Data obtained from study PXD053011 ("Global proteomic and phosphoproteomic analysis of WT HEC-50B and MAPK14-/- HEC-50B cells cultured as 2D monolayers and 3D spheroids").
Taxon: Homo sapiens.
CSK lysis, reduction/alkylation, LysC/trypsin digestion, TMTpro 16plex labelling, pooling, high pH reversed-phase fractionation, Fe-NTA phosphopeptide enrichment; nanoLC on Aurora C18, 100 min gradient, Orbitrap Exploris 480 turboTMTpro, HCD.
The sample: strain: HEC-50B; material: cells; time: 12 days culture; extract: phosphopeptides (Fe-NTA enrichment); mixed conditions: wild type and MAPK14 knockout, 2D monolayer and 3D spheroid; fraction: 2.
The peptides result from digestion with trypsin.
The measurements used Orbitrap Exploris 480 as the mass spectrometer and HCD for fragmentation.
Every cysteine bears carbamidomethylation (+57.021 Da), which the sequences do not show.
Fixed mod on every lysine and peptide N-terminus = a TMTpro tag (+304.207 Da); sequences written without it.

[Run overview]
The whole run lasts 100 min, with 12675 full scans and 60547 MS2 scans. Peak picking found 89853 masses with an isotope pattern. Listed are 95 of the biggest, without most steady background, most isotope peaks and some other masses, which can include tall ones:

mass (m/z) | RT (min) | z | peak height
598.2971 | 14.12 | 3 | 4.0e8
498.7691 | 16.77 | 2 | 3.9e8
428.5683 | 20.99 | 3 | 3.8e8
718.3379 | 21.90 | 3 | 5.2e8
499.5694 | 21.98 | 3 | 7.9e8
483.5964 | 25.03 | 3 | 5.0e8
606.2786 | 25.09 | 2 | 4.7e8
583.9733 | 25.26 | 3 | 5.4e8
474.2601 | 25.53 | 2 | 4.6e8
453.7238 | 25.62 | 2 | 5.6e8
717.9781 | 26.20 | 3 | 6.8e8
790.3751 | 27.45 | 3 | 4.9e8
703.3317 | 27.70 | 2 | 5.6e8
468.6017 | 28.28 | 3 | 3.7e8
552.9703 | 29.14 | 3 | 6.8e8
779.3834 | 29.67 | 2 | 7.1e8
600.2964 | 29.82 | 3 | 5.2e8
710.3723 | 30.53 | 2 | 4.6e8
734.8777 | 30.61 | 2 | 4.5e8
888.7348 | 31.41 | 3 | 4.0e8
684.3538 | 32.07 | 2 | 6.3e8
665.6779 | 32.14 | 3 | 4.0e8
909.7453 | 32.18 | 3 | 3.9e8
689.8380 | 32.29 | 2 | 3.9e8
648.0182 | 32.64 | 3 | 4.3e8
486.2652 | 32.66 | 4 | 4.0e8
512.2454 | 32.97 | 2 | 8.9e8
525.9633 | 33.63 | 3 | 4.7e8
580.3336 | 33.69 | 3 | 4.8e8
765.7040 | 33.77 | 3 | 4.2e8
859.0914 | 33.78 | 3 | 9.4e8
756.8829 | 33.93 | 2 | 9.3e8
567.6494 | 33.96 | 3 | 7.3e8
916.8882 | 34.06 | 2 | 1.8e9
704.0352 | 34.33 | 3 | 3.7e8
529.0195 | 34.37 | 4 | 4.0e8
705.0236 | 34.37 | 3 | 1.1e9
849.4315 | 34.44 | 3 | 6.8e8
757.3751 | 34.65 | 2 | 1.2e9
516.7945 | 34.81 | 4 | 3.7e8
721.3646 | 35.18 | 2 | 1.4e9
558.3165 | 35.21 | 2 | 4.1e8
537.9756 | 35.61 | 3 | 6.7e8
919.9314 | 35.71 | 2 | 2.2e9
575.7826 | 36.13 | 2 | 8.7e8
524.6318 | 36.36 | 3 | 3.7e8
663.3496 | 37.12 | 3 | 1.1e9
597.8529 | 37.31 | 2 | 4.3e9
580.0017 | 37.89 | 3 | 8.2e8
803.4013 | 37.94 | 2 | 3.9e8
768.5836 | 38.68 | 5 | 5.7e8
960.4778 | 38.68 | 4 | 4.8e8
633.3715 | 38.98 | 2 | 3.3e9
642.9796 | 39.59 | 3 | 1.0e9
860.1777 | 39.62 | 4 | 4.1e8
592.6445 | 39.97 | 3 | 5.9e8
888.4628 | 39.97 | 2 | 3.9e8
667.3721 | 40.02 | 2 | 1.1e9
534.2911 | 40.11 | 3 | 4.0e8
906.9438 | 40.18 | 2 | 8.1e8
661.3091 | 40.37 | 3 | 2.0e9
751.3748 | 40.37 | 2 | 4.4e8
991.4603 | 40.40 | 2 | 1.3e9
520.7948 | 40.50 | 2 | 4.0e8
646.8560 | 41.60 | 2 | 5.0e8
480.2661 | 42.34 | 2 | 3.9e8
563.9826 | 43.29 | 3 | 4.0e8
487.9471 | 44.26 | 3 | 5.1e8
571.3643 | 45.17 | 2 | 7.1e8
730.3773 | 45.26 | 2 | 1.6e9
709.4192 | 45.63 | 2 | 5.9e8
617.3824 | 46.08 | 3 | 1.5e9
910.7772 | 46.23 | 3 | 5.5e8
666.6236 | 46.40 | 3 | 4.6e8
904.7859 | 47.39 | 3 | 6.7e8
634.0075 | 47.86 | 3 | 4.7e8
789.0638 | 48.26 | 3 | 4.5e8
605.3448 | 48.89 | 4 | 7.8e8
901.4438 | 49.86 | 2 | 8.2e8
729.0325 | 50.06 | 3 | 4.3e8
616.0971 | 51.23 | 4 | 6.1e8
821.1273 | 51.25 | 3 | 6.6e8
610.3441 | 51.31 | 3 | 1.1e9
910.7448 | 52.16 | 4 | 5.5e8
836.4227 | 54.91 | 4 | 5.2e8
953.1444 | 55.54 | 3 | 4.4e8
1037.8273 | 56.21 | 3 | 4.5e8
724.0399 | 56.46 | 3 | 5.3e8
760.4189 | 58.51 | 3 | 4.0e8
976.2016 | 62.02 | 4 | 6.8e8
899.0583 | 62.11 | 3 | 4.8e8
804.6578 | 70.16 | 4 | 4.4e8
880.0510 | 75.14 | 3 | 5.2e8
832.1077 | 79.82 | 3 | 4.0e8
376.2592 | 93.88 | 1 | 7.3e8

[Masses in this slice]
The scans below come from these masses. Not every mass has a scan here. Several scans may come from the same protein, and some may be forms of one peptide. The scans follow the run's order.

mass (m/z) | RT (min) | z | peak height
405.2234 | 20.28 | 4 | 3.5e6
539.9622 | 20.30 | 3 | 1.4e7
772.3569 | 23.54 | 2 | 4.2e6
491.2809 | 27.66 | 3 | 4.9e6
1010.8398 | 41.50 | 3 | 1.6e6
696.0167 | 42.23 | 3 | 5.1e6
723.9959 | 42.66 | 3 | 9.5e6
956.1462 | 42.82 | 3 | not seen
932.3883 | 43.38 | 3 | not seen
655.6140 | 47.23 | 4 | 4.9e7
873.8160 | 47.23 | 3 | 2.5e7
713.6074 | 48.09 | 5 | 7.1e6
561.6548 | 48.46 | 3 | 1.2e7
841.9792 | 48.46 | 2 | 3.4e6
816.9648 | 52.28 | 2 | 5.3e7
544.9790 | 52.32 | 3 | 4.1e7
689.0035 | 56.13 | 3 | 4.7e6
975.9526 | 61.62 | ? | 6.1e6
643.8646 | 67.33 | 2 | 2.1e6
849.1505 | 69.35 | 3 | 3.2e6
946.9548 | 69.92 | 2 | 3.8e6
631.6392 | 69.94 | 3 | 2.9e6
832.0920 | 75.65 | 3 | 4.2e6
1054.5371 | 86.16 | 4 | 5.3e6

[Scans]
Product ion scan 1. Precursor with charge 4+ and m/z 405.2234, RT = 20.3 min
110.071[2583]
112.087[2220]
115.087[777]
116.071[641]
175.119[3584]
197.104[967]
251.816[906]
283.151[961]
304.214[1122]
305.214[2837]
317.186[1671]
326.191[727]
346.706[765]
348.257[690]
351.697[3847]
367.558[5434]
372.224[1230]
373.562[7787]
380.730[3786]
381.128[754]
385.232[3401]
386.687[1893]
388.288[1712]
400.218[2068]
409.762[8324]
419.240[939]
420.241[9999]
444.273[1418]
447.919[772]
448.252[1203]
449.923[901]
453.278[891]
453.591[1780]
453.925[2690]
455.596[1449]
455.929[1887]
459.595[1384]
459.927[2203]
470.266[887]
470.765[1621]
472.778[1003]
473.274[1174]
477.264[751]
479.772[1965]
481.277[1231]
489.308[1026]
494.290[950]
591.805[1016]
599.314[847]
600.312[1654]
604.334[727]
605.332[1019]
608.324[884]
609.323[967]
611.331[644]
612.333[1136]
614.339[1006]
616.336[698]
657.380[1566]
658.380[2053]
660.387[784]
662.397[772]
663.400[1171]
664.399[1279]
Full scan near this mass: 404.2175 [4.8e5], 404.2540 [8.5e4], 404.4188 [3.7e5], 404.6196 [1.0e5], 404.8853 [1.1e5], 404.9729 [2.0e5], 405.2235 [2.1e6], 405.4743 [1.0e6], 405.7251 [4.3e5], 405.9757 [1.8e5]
Proposed peptide: DGRS[+79.9663]PNKR, probability 99%
Protein: Protein capicua homolog (CIC, Q96RK0)
Annotation: 112.087 is imm. R-17, 175.119 is y1, 304.214 is y2(2+), 305.214 is intact tag, 317.186 is b3(2+), 351.697 is b4-98(2+), 380.730 is precursor-98(4+), 381.128 is internal-GRS[+79.9663], 400.218 is y7(3+), 409.762 is y4(2+), 420.241 is b1, 444.273 is y5-98(2+), 477.264 is b2, 616.336 is b3-17

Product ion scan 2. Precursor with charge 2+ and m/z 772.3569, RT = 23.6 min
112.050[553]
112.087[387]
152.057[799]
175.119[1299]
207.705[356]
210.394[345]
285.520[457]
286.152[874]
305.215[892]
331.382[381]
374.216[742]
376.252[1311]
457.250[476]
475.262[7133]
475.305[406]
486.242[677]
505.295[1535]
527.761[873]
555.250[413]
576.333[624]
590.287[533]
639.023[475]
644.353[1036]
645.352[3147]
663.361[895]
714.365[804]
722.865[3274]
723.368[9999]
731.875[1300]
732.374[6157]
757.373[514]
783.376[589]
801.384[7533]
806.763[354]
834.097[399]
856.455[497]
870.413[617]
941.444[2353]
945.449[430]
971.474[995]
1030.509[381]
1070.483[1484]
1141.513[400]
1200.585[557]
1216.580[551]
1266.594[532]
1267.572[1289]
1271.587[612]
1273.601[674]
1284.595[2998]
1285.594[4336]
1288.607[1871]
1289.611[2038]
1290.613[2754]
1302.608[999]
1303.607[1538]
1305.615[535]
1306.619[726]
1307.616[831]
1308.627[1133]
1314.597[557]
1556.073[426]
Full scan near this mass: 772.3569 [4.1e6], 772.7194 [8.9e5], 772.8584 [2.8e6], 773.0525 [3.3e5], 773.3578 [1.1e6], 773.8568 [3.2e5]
Proposed peptide: AEAS[+79.9663]PNDTAGAR, probability 99%
Protein: Protein capicua homolog (CIC, Q96RK0)
Annotation: 112.087 is imm. R-17, 175.119 is y1, 286.152 is y3-17, 305.215 is intact tag, 374.216 is y4, 376.252 is b1, 457.250 is y5-18, 475.262 is y5, 505.295 is b2, 576.333 is b3, 590.287 is y6, 645.352 is b4-98, 723.368 is precursor-98(2+), 783.376 is y8-18, 801.384 is y8, 856.455 is b6-98, 870.413 is y9-98, 941.444 is y10-98, 971.474 is b7-98, 1070.483 is y11-98, 1200.585 is b10-98

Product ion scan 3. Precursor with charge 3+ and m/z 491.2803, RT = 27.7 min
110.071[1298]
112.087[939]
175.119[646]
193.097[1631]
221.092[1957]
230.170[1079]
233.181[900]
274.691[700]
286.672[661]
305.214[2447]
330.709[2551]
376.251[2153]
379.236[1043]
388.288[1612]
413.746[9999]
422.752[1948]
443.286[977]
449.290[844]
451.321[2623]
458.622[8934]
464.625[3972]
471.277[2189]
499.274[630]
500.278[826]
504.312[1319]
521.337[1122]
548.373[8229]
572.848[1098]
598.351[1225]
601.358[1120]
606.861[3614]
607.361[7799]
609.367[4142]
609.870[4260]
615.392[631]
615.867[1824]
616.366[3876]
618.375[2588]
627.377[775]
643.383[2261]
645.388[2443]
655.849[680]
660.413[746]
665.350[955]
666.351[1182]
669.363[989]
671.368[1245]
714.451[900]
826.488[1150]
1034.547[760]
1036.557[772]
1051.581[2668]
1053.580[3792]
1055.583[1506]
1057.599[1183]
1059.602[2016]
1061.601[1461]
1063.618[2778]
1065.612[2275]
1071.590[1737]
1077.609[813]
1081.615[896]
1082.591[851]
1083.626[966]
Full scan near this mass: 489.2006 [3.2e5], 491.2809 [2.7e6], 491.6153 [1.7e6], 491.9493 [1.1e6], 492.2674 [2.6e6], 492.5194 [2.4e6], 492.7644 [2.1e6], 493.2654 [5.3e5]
Proposed peptide: AQRPS[+79.9663]PK, probability 99%
Protein: Protein capicua homolog (CIC, Q96RK0)
Annotation: 112.087 is imm. R-17, 274.691 is y2(2+), 305.214 is intact tag, 330.709 is b3(2+), 376.251 is b1, 379.236 is b4(2+), 413.746 is b5-98(2+), 451.321 is y1, 458.622 is precursor-98(3+), 504.312 is b2, 548.373 is y2, 643.383 is b3-17, 660.413 is b3, 714.451 is y4-98, 826.488 is b5-98

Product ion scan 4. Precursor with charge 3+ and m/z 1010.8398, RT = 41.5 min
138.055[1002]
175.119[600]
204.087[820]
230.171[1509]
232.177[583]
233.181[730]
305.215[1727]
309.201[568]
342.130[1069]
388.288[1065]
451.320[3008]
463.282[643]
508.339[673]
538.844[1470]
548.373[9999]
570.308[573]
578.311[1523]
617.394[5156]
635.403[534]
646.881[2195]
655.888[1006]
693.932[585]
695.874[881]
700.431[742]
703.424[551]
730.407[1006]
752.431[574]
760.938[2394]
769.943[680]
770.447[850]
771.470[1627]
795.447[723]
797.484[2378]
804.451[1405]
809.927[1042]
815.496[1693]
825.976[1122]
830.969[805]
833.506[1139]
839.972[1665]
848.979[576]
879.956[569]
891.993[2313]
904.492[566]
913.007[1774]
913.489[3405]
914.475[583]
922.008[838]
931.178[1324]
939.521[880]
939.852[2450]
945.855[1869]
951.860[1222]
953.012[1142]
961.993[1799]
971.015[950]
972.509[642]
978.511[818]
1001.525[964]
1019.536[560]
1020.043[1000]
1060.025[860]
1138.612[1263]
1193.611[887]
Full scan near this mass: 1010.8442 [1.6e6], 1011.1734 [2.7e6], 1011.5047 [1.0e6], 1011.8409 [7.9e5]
Proposed peptide: RKNS[+79.9663]TDLDSAPEDPTS[+79.9663]PK, probability 75% / RKNS[+79.9663]TDLDSAPEDPT[+79.9663]SPK, probability 15%
Protein: Protein capicua homolog (CIC, Q96RK0)
Annotation (first sequence): 305.215 is intact tag, 309.201 is y3-98(2+), 342.130 is internal-PED, 451.320 is y1, 538.844 is b4-98(2+), 548.373 is y2, 617.394 is y3-98, 646.881 is b6-98(2+), 695.874 is b6(2+), 703.424 is b7-98(2+), 760.938 is b8-98(2+), 804.451 is b9-98(2+), 809.927 is b8(2+), 815.496 is y5-98, 839.972 is b10-98(2+), 879.956 is b10-18(2+), 953.012 is b12-98(2+)

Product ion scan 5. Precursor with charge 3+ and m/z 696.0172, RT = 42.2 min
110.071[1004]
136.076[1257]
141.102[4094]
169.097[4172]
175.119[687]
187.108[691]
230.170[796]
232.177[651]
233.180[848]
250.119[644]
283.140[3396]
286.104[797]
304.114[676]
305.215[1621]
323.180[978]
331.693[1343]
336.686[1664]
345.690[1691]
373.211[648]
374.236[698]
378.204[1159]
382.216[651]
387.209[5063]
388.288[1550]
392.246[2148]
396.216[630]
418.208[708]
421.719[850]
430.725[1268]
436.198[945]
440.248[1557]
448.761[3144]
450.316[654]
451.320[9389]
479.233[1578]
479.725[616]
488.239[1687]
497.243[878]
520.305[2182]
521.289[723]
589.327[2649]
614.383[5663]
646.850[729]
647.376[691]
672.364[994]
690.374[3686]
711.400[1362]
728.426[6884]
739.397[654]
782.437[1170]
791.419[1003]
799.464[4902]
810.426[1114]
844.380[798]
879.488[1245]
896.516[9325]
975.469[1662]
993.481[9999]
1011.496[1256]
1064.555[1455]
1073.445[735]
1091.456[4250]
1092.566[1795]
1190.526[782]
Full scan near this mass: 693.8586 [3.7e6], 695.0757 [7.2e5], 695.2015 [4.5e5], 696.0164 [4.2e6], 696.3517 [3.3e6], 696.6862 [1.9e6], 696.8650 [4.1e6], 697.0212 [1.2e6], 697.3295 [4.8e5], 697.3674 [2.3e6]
Proposed peptide: SQS[+79.9663]TTSDVPANYK, probability 90% / SQST[+79.9663]TSDVPANYK, probability 5%
Protein: TBC1 domain family member 22B (TBC1D22B, Q9NU19)
Annotation (first sequence): 136.076 is imm. Y, 141.102 is internal-PA-28, 169.097 is internal-PA, 283.140 is internal-PAN, 286.104 is internal-TSD-18, 304.114 is internal-TSD, 305.215 is intact tag, 392.246 is b1, 440.248 is y5-17(2+), 448.761 is y5(2+), 451.320 is y1, 520.305 is b2, 589.327 is b3-98, 614.383 is y2, 690.374 is b4-98, 711.400 is y3-17, 728.426 is y3, 782.437 is y4-17, 791.419 is b5-98, 799.464 is y4, 879.488 is y5-17, 896.516 is y5, 993.481 is b7-98, 1073.445 is b7-18, 1091.456 is b7, 1190.526 is b8

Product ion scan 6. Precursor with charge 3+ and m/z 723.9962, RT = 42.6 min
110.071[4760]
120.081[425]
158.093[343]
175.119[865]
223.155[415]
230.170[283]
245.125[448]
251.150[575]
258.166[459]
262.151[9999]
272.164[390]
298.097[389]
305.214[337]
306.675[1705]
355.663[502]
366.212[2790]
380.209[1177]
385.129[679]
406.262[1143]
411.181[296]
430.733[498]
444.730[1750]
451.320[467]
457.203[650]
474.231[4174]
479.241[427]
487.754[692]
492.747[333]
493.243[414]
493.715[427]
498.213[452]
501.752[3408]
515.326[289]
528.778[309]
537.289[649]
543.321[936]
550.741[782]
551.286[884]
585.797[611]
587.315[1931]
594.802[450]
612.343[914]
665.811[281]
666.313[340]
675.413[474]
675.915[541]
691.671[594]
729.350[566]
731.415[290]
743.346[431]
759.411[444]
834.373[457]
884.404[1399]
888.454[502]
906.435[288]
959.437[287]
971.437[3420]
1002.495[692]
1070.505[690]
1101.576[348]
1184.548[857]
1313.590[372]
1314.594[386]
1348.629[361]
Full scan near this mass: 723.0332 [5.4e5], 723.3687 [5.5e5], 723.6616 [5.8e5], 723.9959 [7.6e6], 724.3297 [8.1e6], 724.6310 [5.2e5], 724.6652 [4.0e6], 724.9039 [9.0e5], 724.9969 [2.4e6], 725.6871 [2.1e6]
Proposed peptide: THS[+79.9663]FENVSCHLPDSR, probability 99%
Protein: DENN domain-containing protein 4C (DENND4C, Q5VZ89)
Annotation: 110.071 is imm. H, 120.081 is imm. F, 158.093 is y1-17, 175.119 is y1, 223.155 is internal-HL-28, 245.125 is y2-17, 251.150 is internal-HL, 262.151 is y2, 272.164 is b2(2+), 298.097 is internal-CH, 305.214 is intact tag, 306.675 is b3-98(2+), 355.663 is b3(2+), 380.209 is b4-98(2+), 385.129 is internal-SCH, 406.262 is b1, 411.181 is internal-CHL, 444.730 is b5-98(2+), 457.203 is y4-17, 474.231 is y4, 493.715 is b5(2+), 498.213 is internal-SCHL, 501.752 is b6-98(2+), 515.326 is a2, 543.321 is b2, 550.741 is b6(2+), 551.286 is b7-98(2+), 587.315 is y5, 594.802 is b8-98(2+), 612.343 is b3-98, 743.346 is b10-98(2+), 759.411 is b4-98, 884.404 is y7, 888.454 is b5-98, 971.437 is y8, 1002.495 is b6-98, 1070.505 is y9, 1184.548 is y10, 1313.590 is y11, 1314.594 is y11 13C, 1348.629 is b9-98

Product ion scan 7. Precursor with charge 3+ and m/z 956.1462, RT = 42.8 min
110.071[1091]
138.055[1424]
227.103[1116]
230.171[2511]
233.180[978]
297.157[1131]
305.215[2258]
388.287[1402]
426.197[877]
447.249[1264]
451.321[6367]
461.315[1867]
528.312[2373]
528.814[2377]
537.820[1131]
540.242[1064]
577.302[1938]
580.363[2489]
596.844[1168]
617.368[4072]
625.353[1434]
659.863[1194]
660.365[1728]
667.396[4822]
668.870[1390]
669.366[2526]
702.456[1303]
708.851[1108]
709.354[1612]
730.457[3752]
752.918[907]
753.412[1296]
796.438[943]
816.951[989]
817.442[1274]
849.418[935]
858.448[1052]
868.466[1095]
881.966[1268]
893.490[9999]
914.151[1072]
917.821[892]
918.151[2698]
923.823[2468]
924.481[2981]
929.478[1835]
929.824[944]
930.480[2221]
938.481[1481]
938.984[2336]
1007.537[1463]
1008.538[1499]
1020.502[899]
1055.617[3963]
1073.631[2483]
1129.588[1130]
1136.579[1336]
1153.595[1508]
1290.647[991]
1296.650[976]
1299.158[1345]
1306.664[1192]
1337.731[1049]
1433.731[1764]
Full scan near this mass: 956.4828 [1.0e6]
Proposed peptide: RSS[+79.9663]LPLDHGSPAQENPESEK, probability 75% / RS[+79.9663]SLPLDHGSPAQENPESEK, probability 25%
Protein: DENN domain-containing protein 4C (DENND4C, Q5VZ89)
Annotation (first sequence): 110.071 is imm. H, 227.103 is internal-PE, 297.157 is internal-PAQ, 305.215 is intact tag, 426.197 is internal-PAQE, 447.249 is y5(2+), 451.321 is y1, 461.315 is b1, 528.312 is b7-98(2+), 528.814 is b7-98(2+) 13C, 540.242 is internal-PAQEN, 577.302 is b7(2+), 580.363 is y2, 596.844 is b8-98(2+), 617.368 is b3-98, 625.353 is b9-98(2+), 667.396 is y3, 668.870 is b10-98(2+), 708.851 is b10-18(2+), 709.354 is b10-18(2+) 13C, 730.457 is b4-98, 752.918 is b12-98(2+), 796.438 is y4, 816.951 is b13-98(2+), 893.490 is y5, 938.481 is b15-98(2+), 938.984 is b15-98(2+) 13C, 1007.537 is y6, 1008.538 is y6 13C, 1055.617 is b7-98, 1136.579 is y7, 1153.595 is b7, 1290.647 is b8

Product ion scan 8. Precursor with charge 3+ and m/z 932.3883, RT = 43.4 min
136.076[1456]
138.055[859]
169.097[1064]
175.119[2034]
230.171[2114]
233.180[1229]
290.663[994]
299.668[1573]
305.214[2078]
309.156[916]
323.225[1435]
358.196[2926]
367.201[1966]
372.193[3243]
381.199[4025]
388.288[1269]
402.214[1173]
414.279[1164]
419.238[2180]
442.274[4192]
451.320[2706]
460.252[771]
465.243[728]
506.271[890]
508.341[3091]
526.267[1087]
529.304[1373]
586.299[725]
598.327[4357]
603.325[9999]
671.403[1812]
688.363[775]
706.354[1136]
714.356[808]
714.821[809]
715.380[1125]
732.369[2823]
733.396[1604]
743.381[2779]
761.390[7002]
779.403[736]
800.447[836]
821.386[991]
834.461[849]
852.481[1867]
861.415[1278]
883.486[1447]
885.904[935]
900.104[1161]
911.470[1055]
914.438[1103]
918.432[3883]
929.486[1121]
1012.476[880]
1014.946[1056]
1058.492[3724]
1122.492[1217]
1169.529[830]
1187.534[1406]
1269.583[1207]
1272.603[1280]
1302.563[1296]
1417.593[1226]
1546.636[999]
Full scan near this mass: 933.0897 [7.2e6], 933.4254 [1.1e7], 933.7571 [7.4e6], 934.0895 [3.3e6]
Proposed peptide: HSS[+79.9663]YPAGTEDDEGM[+15.9949]GEEPSPFR, probability 95%
Protein: Bcl2-associated agonist of cell death (BAD, Q92934)
Annotation: 136.076 is imm. Y, 169.097 is internal-PA, 175.119 is y1, 299.668 is b3-98(2+), 305.214 is intact tag, 381.199 is b4-98(2+), 402.214 is y3-17, 414.279 is a1, 419.238 is y3, 442.274 is b1, 465.243 is b6-98(2+), 506.271 is y4, 529.304 is b2, 586.299 is y5-17, 598.327 is b3-98, 603.325 is y5, 714.356 is y6-18, 732.369 is y6, 761.390 is b4-98, 861.415 is y7, 918.432 is y8, 929.486 is b6-98, 1058.492 is y10-64, 1122.492 is y10, 1187.534 is y11-64, 1302.563 is y12-64, 1417.593 is y13-64, 1546.636 is y14-64

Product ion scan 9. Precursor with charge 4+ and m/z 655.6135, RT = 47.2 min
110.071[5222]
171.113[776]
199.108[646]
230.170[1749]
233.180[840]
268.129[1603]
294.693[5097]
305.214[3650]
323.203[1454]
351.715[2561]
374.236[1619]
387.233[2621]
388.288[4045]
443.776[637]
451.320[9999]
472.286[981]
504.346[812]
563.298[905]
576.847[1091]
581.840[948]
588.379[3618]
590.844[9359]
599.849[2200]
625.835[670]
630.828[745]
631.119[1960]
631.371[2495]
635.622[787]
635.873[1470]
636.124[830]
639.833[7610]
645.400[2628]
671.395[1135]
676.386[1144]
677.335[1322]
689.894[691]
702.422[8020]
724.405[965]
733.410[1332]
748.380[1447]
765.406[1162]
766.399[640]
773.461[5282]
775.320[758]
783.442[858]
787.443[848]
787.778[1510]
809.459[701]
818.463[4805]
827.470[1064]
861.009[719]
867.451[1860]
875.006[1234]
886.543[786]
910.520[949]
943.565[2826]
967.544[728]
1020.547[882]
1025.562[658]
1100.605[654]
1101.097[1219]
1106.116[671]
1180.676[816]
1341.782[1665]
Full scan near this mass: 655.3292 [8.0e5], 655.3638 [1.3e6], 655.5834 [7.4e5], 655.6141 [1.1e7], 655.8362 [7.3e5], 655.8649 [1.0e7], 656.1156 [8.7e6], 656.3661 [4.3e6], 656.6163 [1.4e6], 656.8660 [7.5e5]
Proposed peptide: S[+79.9663]SSEAKPTSLGLAGGHK, probability 90%
Protein: Protein capicua homolog (CIC, Q96RK0)
Annotation: 110.071 is imm. H, 171.113 is internal-LG, 199.108 is internal-PT, 294.693 is y2(2+), 305.214 is intact tag, 323.203 is y3(2+), 351.715 is y4(2+), 387.233 is y5(2+), 443.776 is y6(2+), 451.320 is y1, 472.286 is y7(2+), 504.346 is internal-AK, 588.379 is y2, 590.844 is b6-98(2+), 630.828 is b6-18(2+), 631.119 is precursor-98(4+), 631.371 is precursor-98(4+) 13C, 639.833 is b6(2+), 645.400 is y3, 671.395 is y11(2+), 689.894 is b8-98(2+), 702.422 is y4, 733.410 is b9-98(2+), 748.380 is b5-98, 773.461 is y5, 775.320 is b4, 818.463 is b11-98(2+), 867.451 is b11(2+), 875.006 is b12-98(2+), 886.543 is y6, 910.520 is b13-98(2+), 943.565 is y7, 967.544 is b15-98(2+), 1180.676 is b6-98, 1341.782 is y11

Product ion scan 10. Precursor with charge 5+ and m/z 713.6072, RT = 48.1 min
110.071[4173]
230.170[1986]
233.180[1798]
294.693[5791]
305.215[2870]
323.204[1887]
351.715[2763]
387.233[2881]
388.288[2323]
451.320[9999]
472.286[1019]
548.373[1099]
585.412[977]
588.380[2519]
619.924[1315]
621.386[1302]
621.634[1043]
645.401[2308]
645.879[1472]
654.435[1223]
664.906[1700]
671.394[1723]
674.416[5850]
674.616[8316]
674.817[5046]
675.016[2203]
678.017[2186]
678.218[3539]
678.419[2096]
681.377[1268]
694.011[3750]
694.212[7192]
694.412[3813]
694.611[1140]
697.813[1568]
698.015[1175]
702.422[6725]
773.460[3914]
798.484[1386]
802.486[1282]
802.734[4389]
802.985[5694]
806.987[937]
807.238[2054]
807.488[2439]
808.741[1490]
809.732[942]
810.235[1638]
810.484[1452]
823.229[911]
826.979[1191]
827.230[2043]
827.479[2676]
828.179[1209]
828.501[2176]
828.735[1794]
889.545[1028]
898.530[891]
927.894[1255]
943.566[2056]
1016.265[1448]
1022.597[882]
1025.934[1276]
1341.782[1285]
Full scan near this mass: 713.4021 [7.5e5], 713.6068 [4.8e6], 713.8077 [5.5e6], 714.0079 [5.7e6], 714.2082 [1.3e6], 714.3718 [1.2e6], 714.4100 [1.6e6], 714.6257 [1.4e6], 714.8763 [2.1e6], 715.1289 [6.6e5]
Proposed peptide: KKS[+79.9663]SS[+79.9663]EAKPTSLGLAGGHK, probability 45% / KKS[+79.9663]S[+79.9663]SEAKPTSLGLAGGHK, probability 45% / KKSS[+79.9663]S[+79.9663]EAKPTSLGLAGGHK, probability 5%
Protein: Protein capicua homolog (CIC, Q96RK0)
Annotation (first sequence): 110.071 is imm. H, 294.693 is y2(2+), 305.215 is intact tag, 323.204 is y3(2+), 351.715 is y4(2+), 387.233 is y5(2+), 451.320 is y1, 472.286 is y7(2+), 585.412 is b2(2+), 588.380 is y2, 619.924 is b3-98(2+), 645.401 is y3, 671.394 is y11(2+), 694.011 is precursor-98(5+), 694.212 is precursor-98(5+) 13C, 694.412 is precursor-98(5+) 13C2, 694.611 is precursor-98(5+) 13C3, 702.422 is y4, 773.460 is y5, 943.566 is y7, 1341.782 is y11

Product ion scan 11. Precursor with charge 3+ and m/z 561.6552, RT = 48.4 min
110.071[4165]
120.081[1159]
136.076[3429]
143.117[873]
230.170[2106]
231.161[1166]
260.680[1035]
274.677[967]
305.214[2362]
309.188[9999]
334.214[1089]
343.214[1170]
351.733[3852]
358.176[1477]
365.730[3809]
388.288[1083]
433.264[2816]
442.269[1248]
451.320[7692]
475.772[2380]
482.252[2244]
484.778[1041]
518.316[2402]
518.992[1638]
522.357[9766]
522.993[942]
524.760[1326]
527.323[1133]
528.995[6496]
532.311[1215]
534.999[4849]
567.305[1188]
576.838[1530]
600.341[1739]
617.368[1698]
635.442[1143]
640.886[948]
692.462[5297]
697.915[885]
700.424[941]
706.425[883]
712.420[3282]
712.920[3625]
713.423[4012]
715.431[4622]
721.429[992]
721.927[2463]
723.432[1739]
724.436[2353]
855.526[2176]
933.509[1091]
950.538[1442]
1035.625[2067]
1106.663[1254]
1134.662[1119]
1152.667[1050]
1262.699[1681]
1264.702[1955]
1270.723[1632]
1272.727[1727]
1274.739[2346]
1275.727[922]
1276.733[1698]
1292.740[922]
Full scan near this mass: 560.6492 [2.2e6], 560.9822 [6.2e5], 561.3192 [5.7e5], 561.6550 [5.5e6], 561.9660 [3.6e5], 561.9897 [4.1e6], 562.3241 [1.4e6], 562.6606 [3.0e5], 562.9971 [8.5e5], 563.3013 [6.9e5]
Proposed peptide: RSS[+79.9663]LYGIAK, probability 95%
Protein: DENN domain-containing protein 4C (DENND4C, Q5VZ89)
Annotation: 136.076 is imm. Y, 231.161 is b1(2+), 274.677 is b2(2+), 305.214 is intact tag, 309.188 is b3-98(2+), 358.176 is b3(2+), 365.730 is b4-98(2+), 451.320 is y1, 475.772 is b6-98(2+), 522.357 is y2, 524.760 is b6(2+), 528.995 is precursor-98(3+), 532.311 is b7-98(2+), 617.368 is b3-98, 635.442 is y3, 692.462 is y4, 855.526 is y5, 950.538 is b6-98, 1134.662 is b8-98

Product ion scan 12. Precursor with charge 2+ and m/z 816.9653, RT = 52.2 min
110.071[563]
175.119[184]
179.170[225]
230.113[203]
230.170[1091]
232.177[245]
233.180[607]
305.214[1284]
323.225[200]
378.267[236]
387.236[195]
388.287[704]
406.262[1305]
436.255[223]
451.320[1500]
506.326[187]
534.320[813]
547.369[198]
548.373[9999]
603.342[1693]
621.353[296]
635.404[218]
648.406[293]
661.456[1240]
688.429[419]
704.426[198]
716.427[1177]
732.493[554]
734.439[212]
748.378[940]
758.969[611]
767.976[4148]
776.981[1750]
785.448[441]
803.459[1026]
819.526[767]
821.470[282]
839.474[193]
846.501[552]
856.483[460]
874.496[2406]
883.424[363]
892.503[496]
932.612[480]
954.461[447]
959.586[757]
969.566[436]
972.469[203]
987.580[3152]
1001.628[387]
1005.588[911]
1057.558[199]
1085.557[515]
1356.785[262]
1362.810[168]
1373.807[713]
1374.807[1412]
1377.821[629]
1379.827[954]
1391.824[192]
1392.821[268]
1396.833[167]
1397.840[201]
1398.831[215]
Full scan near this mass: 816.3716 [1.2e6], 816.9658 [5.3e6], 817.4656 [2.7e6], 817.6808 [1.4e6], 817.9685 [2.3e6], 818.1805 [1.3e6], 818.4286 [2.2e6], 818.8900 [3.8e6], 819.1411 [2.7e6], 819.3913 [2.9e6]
Proposed peptide: TQS[+79.9663]LSALPK, probability 99%
Protein: Protein capicua homolog (CIC, Q96RK0)
Annotation: 305.214 is intact tag, 378.267 is a1, 406.262 is b1, 451.320 is y1, 506.326 is a2, 534.320 is b2, 548.373 is y2, 603.342 is b3-98, 661.456 is y3, 716.427 is b4-98, 732.493 is y4, 767.976 is precursor-98(2+), 803.459 is b5-98, 819.526 is y5, 874.496 is b6-98, 883.424 is b5-18, 932.612 is y6, 954.461 is b6-18, 972.469 is b6, 987.580 is b7-98, 1001.628 is y7-98, 1057.558 is a7, 1085.557 is b7

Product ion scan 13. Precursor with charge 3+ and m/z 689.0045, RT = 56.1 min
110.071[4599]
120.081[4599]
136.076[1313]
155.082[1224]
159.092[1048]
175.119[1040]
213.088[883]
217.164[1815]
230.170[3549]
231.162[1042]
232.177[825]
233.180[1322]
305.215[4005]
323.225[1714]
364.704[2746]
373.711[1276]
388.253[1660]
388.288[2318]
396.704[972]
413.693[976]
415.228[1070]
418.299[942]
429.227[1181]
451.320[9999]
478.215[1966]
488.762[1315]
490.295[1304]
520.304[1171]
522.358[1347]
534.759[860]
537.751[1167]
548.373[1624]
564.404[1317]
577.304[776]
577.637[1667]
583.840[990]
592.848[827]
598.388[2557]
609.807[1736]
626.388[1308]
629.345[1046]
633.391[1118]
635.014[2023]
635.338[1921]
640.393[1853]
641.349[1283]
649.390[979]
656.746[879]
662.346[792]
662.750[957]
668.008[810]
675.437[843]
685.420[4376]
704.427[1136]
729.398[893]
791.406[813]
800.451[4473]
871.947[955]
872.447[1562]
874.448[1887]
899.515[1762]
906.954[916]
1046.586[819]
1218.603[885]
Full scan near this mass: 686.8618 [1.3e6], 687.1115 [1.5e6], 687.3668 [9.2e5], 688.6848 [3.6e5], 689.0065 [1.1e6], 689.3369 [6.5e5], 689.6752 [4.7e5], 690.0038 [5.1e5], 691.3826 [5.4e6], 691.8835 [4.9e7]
Proposed peptide: RM[+15.9949]S[+79.9663]DEFVDSFK, probability 99%
Protein: Bcl2-associated agonist of cell death (BAD, Q92934)
Annotation: 120.081 is imm. F, 231.162 is b1(2+), 305.215 is intact tag, 396.704 is b4-98(2+), 451.320 is y1, 534.759 is b6-98(2+), 598.388 is y2, 685.420 is y3, 800.451 is y4, 899.515 is y5, 1046.586 is y6

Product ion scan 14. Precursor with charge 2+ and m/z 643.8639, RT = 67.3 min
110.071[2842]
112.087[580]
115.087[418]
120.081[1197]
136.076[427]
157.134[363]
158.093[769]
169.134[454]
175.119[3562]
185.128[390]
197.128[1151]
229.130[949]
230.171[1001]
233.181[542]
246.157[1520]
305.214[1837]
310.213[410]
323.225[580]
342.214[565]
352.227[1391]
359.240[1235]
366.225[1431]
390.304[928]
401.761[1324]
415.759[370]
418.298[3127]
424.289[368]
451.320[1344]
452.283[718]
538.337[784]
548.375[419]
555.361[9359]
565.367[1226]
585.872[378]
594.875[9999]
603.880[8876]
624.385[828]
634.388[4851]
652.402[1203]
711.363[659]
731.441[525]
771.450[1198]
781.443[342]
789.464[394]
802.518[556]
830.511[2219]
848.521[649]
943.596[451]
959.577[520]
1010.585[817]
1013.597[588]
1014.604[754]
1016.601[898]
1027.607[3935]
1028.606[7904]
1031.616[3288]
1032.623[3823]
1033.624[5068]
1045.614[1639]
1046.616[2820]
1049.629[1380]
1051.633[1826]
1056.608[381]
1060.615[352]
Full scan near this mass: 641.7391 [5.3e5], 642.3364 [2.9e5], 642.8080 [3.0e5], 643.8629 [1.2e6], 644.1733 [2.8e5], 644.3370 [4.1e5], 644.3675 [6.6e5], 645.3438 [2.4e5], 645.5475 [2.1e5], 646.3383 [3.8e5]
Proposed peptide: LFS[+79.9663]PVIAR, probability 99%
Protein: DENN domain-containing protein 4C (DENND4C, Q5VZ89)
Annotation: 112.087 is imm. R-17, 120.081 is imm. F, 157.134 is internal-IA-28, 158.093 is y1-17, 169.134 is internal-PV-28, 175.119 is y1, 185.128 is internal-IA, 197.128 is internal-PV, 229.130 is y2-17, 246.157 is y2, 305.214 is intact tag, 310.213 is internal-PVI, 342.214 is y3-17, 359.240 is y3, 390.304 is a1, 418.298 is b1, 538.337 is y5-17, 555.361 is y5, 565.367 is b2, 594.875 is precursor-98(2+), 624.385 is y6-98, 634.388 is b3-98, 731.441 is b4-98, 771.450 is y7-98, 830.511 is b5-98, 943.596 is b6-98

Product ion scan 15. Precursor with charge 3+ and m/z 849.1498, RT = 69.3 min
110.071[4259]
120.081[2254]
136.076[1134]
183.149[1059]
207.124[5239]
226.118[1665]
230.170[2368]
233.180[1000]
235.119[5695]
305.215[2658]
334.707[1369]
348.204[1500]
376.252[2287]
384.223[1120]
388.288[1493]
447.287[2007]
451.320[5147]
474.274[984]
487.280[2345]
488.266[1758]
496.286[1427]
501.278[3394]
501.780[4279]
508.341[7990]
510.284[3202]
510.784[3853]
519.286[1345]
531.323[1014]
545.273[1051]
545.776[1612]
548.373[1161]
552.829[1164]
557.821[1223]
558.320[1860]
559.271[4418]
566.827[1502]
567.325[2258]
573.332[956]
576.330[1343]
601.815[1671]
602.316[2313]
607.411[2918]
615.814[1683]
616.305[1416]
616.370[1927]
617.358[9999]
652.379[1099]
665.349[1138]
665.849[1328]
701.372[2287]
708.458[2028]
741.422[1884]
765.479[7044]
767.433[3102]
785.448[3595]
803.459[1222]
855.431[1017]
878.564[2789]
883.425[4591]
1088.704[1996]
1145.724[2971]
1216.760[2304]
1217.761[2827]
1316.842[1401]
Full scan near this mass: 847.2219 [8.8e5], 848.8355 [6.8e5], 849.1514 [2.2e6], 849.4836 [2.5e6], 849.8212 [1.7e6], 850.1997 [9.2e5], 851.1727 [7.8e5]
Proposed peptide: AATS[+79.9663]PAPHLVAGPLLGTVGK, probability 90% / AAT[+79.9663]SPAPHLVAGPLLGTVGK, probability 10%
Protein: Protein capicua homolog (CIC, Q96RK0)
Annotation (first sequence): 110.071 is imm. H, 207.124 is internal-PH-28, 226.118 is internal-AGP, 235.119 is internal-PH, 305.215 is intact tag, 348.204 is internal-PHL, 376.252 is b1, 447.287 is b2, 451.320 is y1, 508.341 is y2, 510.284 is b8-98(2+), 510.784 is b8-98(2+) 13C, 559.271 is b8(2+), 566.827 is b9-98(2+), 607.411 is y3, 615.814 is b9(2+), 617.358 is b4-98, 665.349 is b10(2+), 665.849 is b10(2+) 13C, 708.458 is y4, 765.479 is y5, 785.448 is b6-98, 855.431 is a6, 878.564 is y6, 883.425 is b6, 1088.704 is y8, 1145.724 is y9, 1216.760 is y10, 1217.761 is y10 13C

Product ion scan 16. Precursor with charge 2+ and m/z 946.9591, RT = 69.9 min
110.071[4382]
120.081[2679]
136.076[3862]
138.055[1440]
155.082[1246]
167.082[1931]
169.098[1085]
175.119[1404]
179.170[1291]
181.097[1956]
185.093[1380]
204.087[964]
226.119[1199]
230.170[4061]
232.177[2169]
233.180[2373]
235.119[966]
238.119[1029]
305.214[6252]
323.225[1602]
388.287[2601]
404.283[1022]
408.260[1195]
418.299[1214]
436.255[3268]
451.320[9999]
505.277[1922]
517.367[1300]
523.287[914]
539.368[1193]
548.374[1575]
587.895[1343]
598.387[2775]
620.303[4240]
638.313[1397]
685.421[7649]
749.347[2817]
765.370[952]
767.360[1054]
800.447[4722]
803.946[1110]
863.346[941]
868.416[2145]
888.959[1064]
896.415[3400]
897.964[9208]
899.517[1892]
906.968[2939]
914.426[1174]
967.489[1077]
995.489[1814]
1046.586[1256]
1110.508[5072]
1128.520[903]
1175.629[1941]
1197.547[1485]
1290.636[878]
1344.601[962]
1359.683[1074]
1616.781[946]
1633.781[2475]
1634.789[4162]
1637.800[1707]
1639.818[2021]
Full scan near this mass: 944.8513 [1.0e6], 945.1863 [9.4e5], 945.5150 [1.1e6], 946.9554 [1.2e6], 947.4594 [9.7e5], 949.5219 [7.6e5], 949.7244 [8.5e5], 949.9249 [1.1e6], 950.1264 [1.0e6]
Against scan 13, the neutral mass is about 172.09 Da lighter. Recurring here: that scan's y1, y2, y3, y4, y5 and y6.
Proposed peptide: MS[+79.9663]DEFVDSFK, probability 90%
Protein: Bcl2-associated agonist of cell death (BAD, Q92934)
Annotation: 120.081 is imm. F, 305.214 is intact tag, 408.260 is a1, 436.255 is b1, 451.320 is y1, 505.277 is b2-98, 598.387 is y2, 620.303 is b3-98, 685.421 is y3, 749.347 is b4-98, 800.447 is y4, 896.415 is b5-98, 897.964 is precursor-98(2+), 899.517 is y5, 995.489 is b6-98, 1046.586 is y6, 1110.508 is b7-98, 1175.629 is y7, 1197.547 is b8-98, 1344.601 is b9-98, 1359.683 is y9-98

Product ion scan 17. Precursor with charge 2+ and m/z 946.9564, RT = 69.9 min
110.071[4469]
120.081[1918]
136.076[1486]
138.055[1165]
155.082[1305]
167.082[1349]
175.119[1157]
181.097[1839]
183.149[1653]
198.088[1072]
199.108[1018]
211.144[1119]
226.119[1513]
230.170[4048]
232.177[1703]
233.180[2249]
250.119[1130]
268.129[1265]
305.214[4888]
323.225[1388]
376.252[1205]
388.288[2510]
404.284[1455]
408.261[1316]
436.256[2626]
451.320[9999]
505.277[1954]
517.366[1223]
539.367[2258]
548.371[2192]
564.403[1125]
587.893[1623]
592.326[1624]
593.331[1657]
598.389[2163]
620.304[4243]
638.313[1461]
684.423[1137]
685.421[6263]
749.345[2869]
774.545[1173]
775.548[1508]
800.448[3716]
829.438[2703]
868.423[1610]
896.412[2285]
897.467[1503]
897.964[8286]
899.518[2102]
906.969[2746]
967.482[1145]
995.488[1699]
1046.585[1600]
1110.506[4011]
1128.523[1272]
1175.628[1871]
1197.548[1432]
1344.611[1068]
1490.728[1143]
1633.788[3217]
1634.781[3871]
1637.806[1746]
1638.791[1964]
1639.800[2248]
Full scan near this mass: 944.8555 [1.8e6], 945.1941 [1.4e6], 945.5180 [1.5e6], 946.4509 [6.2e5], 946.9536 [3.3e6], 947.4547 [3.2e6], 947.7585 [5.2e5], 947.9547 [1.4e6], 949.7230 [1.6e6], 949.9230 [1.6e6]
Same precursor as scan 16 and at about the same time. Recurring here: that scan's b1, y1, y2, y3, y4, y5, y6 and y7.
Proposed peptide: MS[+79.9663]DEFVDSFK, probability 99%
Protein: Bcl2-associated agonist of cell death (BAD, Q92934)
Annotation: 120.081 is imm. F, 305.214 is intact tag, 408.261 is a1, 436.256 is b1, 451.320 is y1, 505.277 is b2-98, 598.389 is y2, 620.304 is b3-98, 685.421 is y3, 749.345 is b4-98, 800.448 is y4, 896.412 is b5-98, 897.964 is precursor-98(2+), 899.518 is y5, 995.488 is b6-98, 1046.585 is y6, 1110.506 is b7-98, 1175.628 is y7, 1197.548 is b8-98, 1344.611 is b9-98

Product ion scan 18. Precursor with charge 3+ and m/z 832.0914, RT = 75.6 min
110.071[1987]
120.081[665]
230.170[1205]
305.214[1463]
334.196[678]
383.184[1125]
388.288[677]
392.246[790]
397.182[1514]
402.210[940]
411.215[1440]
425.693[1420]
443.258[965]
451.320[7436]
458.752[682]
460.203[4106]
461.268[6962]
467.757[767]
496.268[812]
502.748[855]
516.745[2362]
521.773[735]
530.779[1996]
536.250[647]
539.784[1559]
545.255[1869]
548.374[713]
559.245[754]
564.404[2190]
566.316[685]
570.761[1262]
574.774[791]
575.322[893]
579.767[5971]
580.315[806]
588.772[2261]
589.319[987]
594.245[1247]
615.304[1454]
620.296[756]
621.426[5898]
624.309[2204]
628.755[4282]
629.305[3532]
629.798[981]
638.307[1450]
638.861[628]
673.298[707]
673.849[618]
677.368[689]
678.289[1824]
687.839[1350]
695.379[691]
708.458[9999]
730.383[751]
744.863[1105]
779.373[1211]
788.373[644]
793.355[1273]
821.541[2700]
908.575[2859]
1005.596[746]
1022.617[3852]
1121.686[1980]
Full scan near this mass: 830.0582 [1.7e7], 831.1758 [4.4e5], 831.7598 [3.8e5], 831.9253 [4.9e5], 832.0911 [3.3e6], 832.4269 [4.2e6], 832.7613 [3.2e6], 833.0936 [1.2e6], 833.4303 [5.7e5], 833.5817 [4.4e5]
Proposed peptide: SS[+79.9663]PHGS[+79.9663]LGSVVNSLSGLK, probability 95%
Protein: DENN domain-containing protein 4C (DENND4C, Q5VZ89)
Annotation: 110.071 is imm. H, 305.214 is intact tag, 392.246 is b1, 397.182 is b4(2+), 425.693 is b5(2+), 451.320 is y1, 460.203 is b6-98(2+), 461.268 is b2-98, 516.745 is b7-98(2+), 545.255 is b8-98(2+), 559.245 is b2, 564.404 is y2, 588.772 is b9-98(2+), 594.245 is b8(2+), 621.426 is y3, 628.755 is b9-18(2+), 638.307 is b10-98(2+), 678.289 is b10-18(2+), 687.839 is b11-98(2+), 695.379 is b4-98, 708.458 is y4, 744.863 is b12-98(2+), 788.373 is b13-98(2+), 793.355 is b4, 821.541 is y5, 908.575 is y6, 1005.596 is y7-17, 1022.617 is y7, 1121.686 is y8

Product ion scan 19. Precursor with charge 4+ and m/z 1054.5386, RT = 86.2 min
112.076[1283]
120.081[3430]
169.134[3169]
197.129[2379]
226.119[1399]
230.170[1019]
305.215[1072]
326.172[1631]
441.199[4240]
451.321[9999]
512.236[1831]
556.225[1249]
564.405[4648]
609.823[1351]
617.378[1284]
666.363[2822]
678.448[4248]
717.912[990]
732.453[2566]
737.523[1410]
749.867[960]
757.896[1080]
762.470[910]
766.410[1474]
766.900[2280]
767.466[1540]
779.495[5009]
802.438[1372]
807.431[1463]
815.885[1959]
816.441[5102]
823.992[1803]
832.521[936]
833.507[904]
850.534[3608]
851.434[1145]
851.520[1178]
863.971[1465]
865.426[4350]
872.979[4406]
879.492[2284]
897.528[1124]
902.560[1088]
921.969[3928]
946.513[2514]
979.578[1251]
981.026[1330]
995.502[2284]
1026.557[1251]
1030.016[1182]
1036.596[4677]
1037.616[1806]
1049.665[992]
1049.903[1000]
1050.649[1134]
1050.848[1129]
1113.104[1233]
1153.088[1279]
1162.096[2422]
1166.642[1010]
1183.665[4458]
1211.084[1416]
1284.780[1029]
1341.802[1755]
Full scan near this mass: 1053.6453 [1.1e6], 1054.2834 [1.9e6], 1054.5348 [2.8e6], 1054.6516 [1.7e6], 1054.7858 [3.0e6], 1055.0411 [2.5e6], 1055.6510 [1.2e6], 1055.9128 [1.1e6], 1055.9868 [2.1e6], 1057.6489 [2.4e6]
Proposed peptide: KSS[+79.9663]TGS[+79.9663]ISNVLFSTQDPVEDAVFGEATNLK picked at isotope +1, probability 30% / KS[+79.9663]STGS[+79.9663]ISNVLFSTQDPVEDAVFGEATNLK picked at isotope +1, probability 20% / KS[+79.9663]S[+79.9663]TGSISNVLFSTQDPVEDAVFGEATNLK picked at isotope +1, probability 20% / KSST[+79.9663]GS[+79.9663]ISNVLFSTQDPVEDAVFGEATNLK picked at isotope +1, probability 10% / another sequence or form, probability 20%
Protein: DENN domain-containing protein 4C (DENND4C, Q5VZ89), if the peptide is right
Annotation (first sequence): 120.081 is imm. F, 169.134 is internal-PV-28, 197.129 is internal-PV, 305.215 is intact tag, 326.172 is internal-PVE, 441.199 is internal-DPVE, 451.321 is y1, 512.236 is internal-PVEDA, 564.405 is y2, 609.823 is b6-98(2+), 666.363 is b7-98(2+), 678.448 is y3, 737.523 is b1, 749.867 is b8-18(2+), 762.470 is y4-17, 766.900 is b9-98(2+), 779.495 is y4, 815.885 is b9(2+), 816.441 is b10-98(2+), 832.521 is y5-18, 833.507 is y5-17, 850.534 is y5, 865.426 is b10(2+), 872.979 is b11-98(2+), 921.969 is b11(2+), 946.513 is b12-98(2+), 979.578 is y6, 995.502 is b12(2+), 1030.016 is b13-18(2+), 1036.596 is y7, 1162.096 is b16-98(2+), 1166.642 is y8-17, 1183.665 is y8, 1211.084 is b16(2+)

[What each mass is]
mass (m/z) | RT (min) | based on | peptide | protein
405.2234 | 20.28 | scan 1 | DGRS[+79.9663]PNKR | CIC
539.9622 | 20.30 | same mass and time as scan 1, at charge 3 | DGRS[+79.9663]PNKR | CIC
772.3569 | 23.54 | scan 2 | AEAS[+79.9663]PNDTAGAR | CIC
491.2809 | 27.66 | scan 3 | AQRPS[+79.9663]PK | CIC
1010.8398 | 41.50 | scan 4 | RKNS[+79.9663]TDLDSAPEDPTS[+79.9663]PK (site uncertain) | CIC
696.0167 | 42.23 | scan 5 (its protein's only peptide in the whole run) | SQS[+79.9663]TTSDVPANYK (site uncertain) | TBC1D22B (rests on one peptide)
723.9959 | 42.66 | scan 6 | THS[+79.9663]FENVSCHLPDSR | DENND4C
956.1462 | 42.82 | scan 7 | RSS[+79.9663]LPLDHGSPAQENPESEK (site uncertain) | DENND4C
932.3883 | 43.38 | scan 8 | HSS[+79.9663]YPAGTEDDEGM[+15.9949]GEEPSPFR | BAD
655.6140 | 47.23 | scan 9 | S[+79.9663]SSEAKPTSLGLAGGHK | CIC
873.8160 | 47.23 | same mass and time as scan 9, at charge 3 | S[+79.9663]SSEAKPTSLGLAGGHK | CIC
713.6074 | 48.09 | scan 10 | KKS[+79.9663]SS[+79.9663]EAKPTSLGLAGGHK (site uncertain) | CIC
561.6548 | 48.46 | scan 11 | RSS[+79.9663]LYGIAK | DENND4C
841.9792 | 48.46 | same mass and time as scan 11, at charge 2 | RSS[+79.9663]LYGIAK | DENND4C
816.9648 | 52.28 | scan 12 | TQS[+79.9663]LSALPK | CIC
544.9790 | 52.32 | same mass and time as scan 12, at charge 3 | TQS[+79.9663]LSALPK | CIC
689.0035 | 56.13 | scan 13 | RM[+15.9949]S[+79.9663]DEFVDSFK | BAD
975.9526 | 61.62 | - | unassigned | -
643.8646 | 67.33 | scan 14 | LFS[+79.9663]PVIAR | DENND4C
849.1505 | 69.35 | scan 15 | AATS[+79.9663]PAPHLVAGPLLGTVGK (site uncertain) | CIC
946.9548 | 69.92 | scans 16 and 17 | MS[+79.9663]DEFVDSFK | BAD
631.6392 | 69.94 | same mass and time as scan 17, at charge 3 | MS[+79.9663]DEFVDSFK | BAD
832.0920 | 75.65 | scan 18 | SS[+79.9663]PHGS[+79.9663]LGSVVNSLSGLK | DENND4C
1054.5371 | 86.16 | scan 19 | KSS[+79.9663]TGS[+79.9663]ISNVLFSTQDPVEDAVFGEATNLK picked at isotope +1 (only a guess) | DENND4C, if the peptide is right

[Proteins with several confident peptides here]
- Scans 1, 2, 3, 4, 9, 10, 12 and 15: 8 peptides of Protein capicua homolog (CIC, Q96RK0). These scans cover residues 1080-1088, 1097-1104, 1184-1202, 1606-1617, 1645-1664, 2078-2084 and 2303-2320 of its 2517 residues.
- Scans 6, 7, 11, 14 and 18: 5 peptides of DENN domain-containing protein 4C (DENND4C, Q5VZ89). These scans cover residues 1097-1111, 1182-1190, 1223-1230, 1276-1295 and 1332-1349 of its 1909 residues. Scan 19 may belong here too.
- Scans 8, 13, 16 and 17: 3 peptides of Bcl2-associated agonist of cell death (BAD, Q92934). These scans cover residues 73-94 and 116-126 of its 168 residues.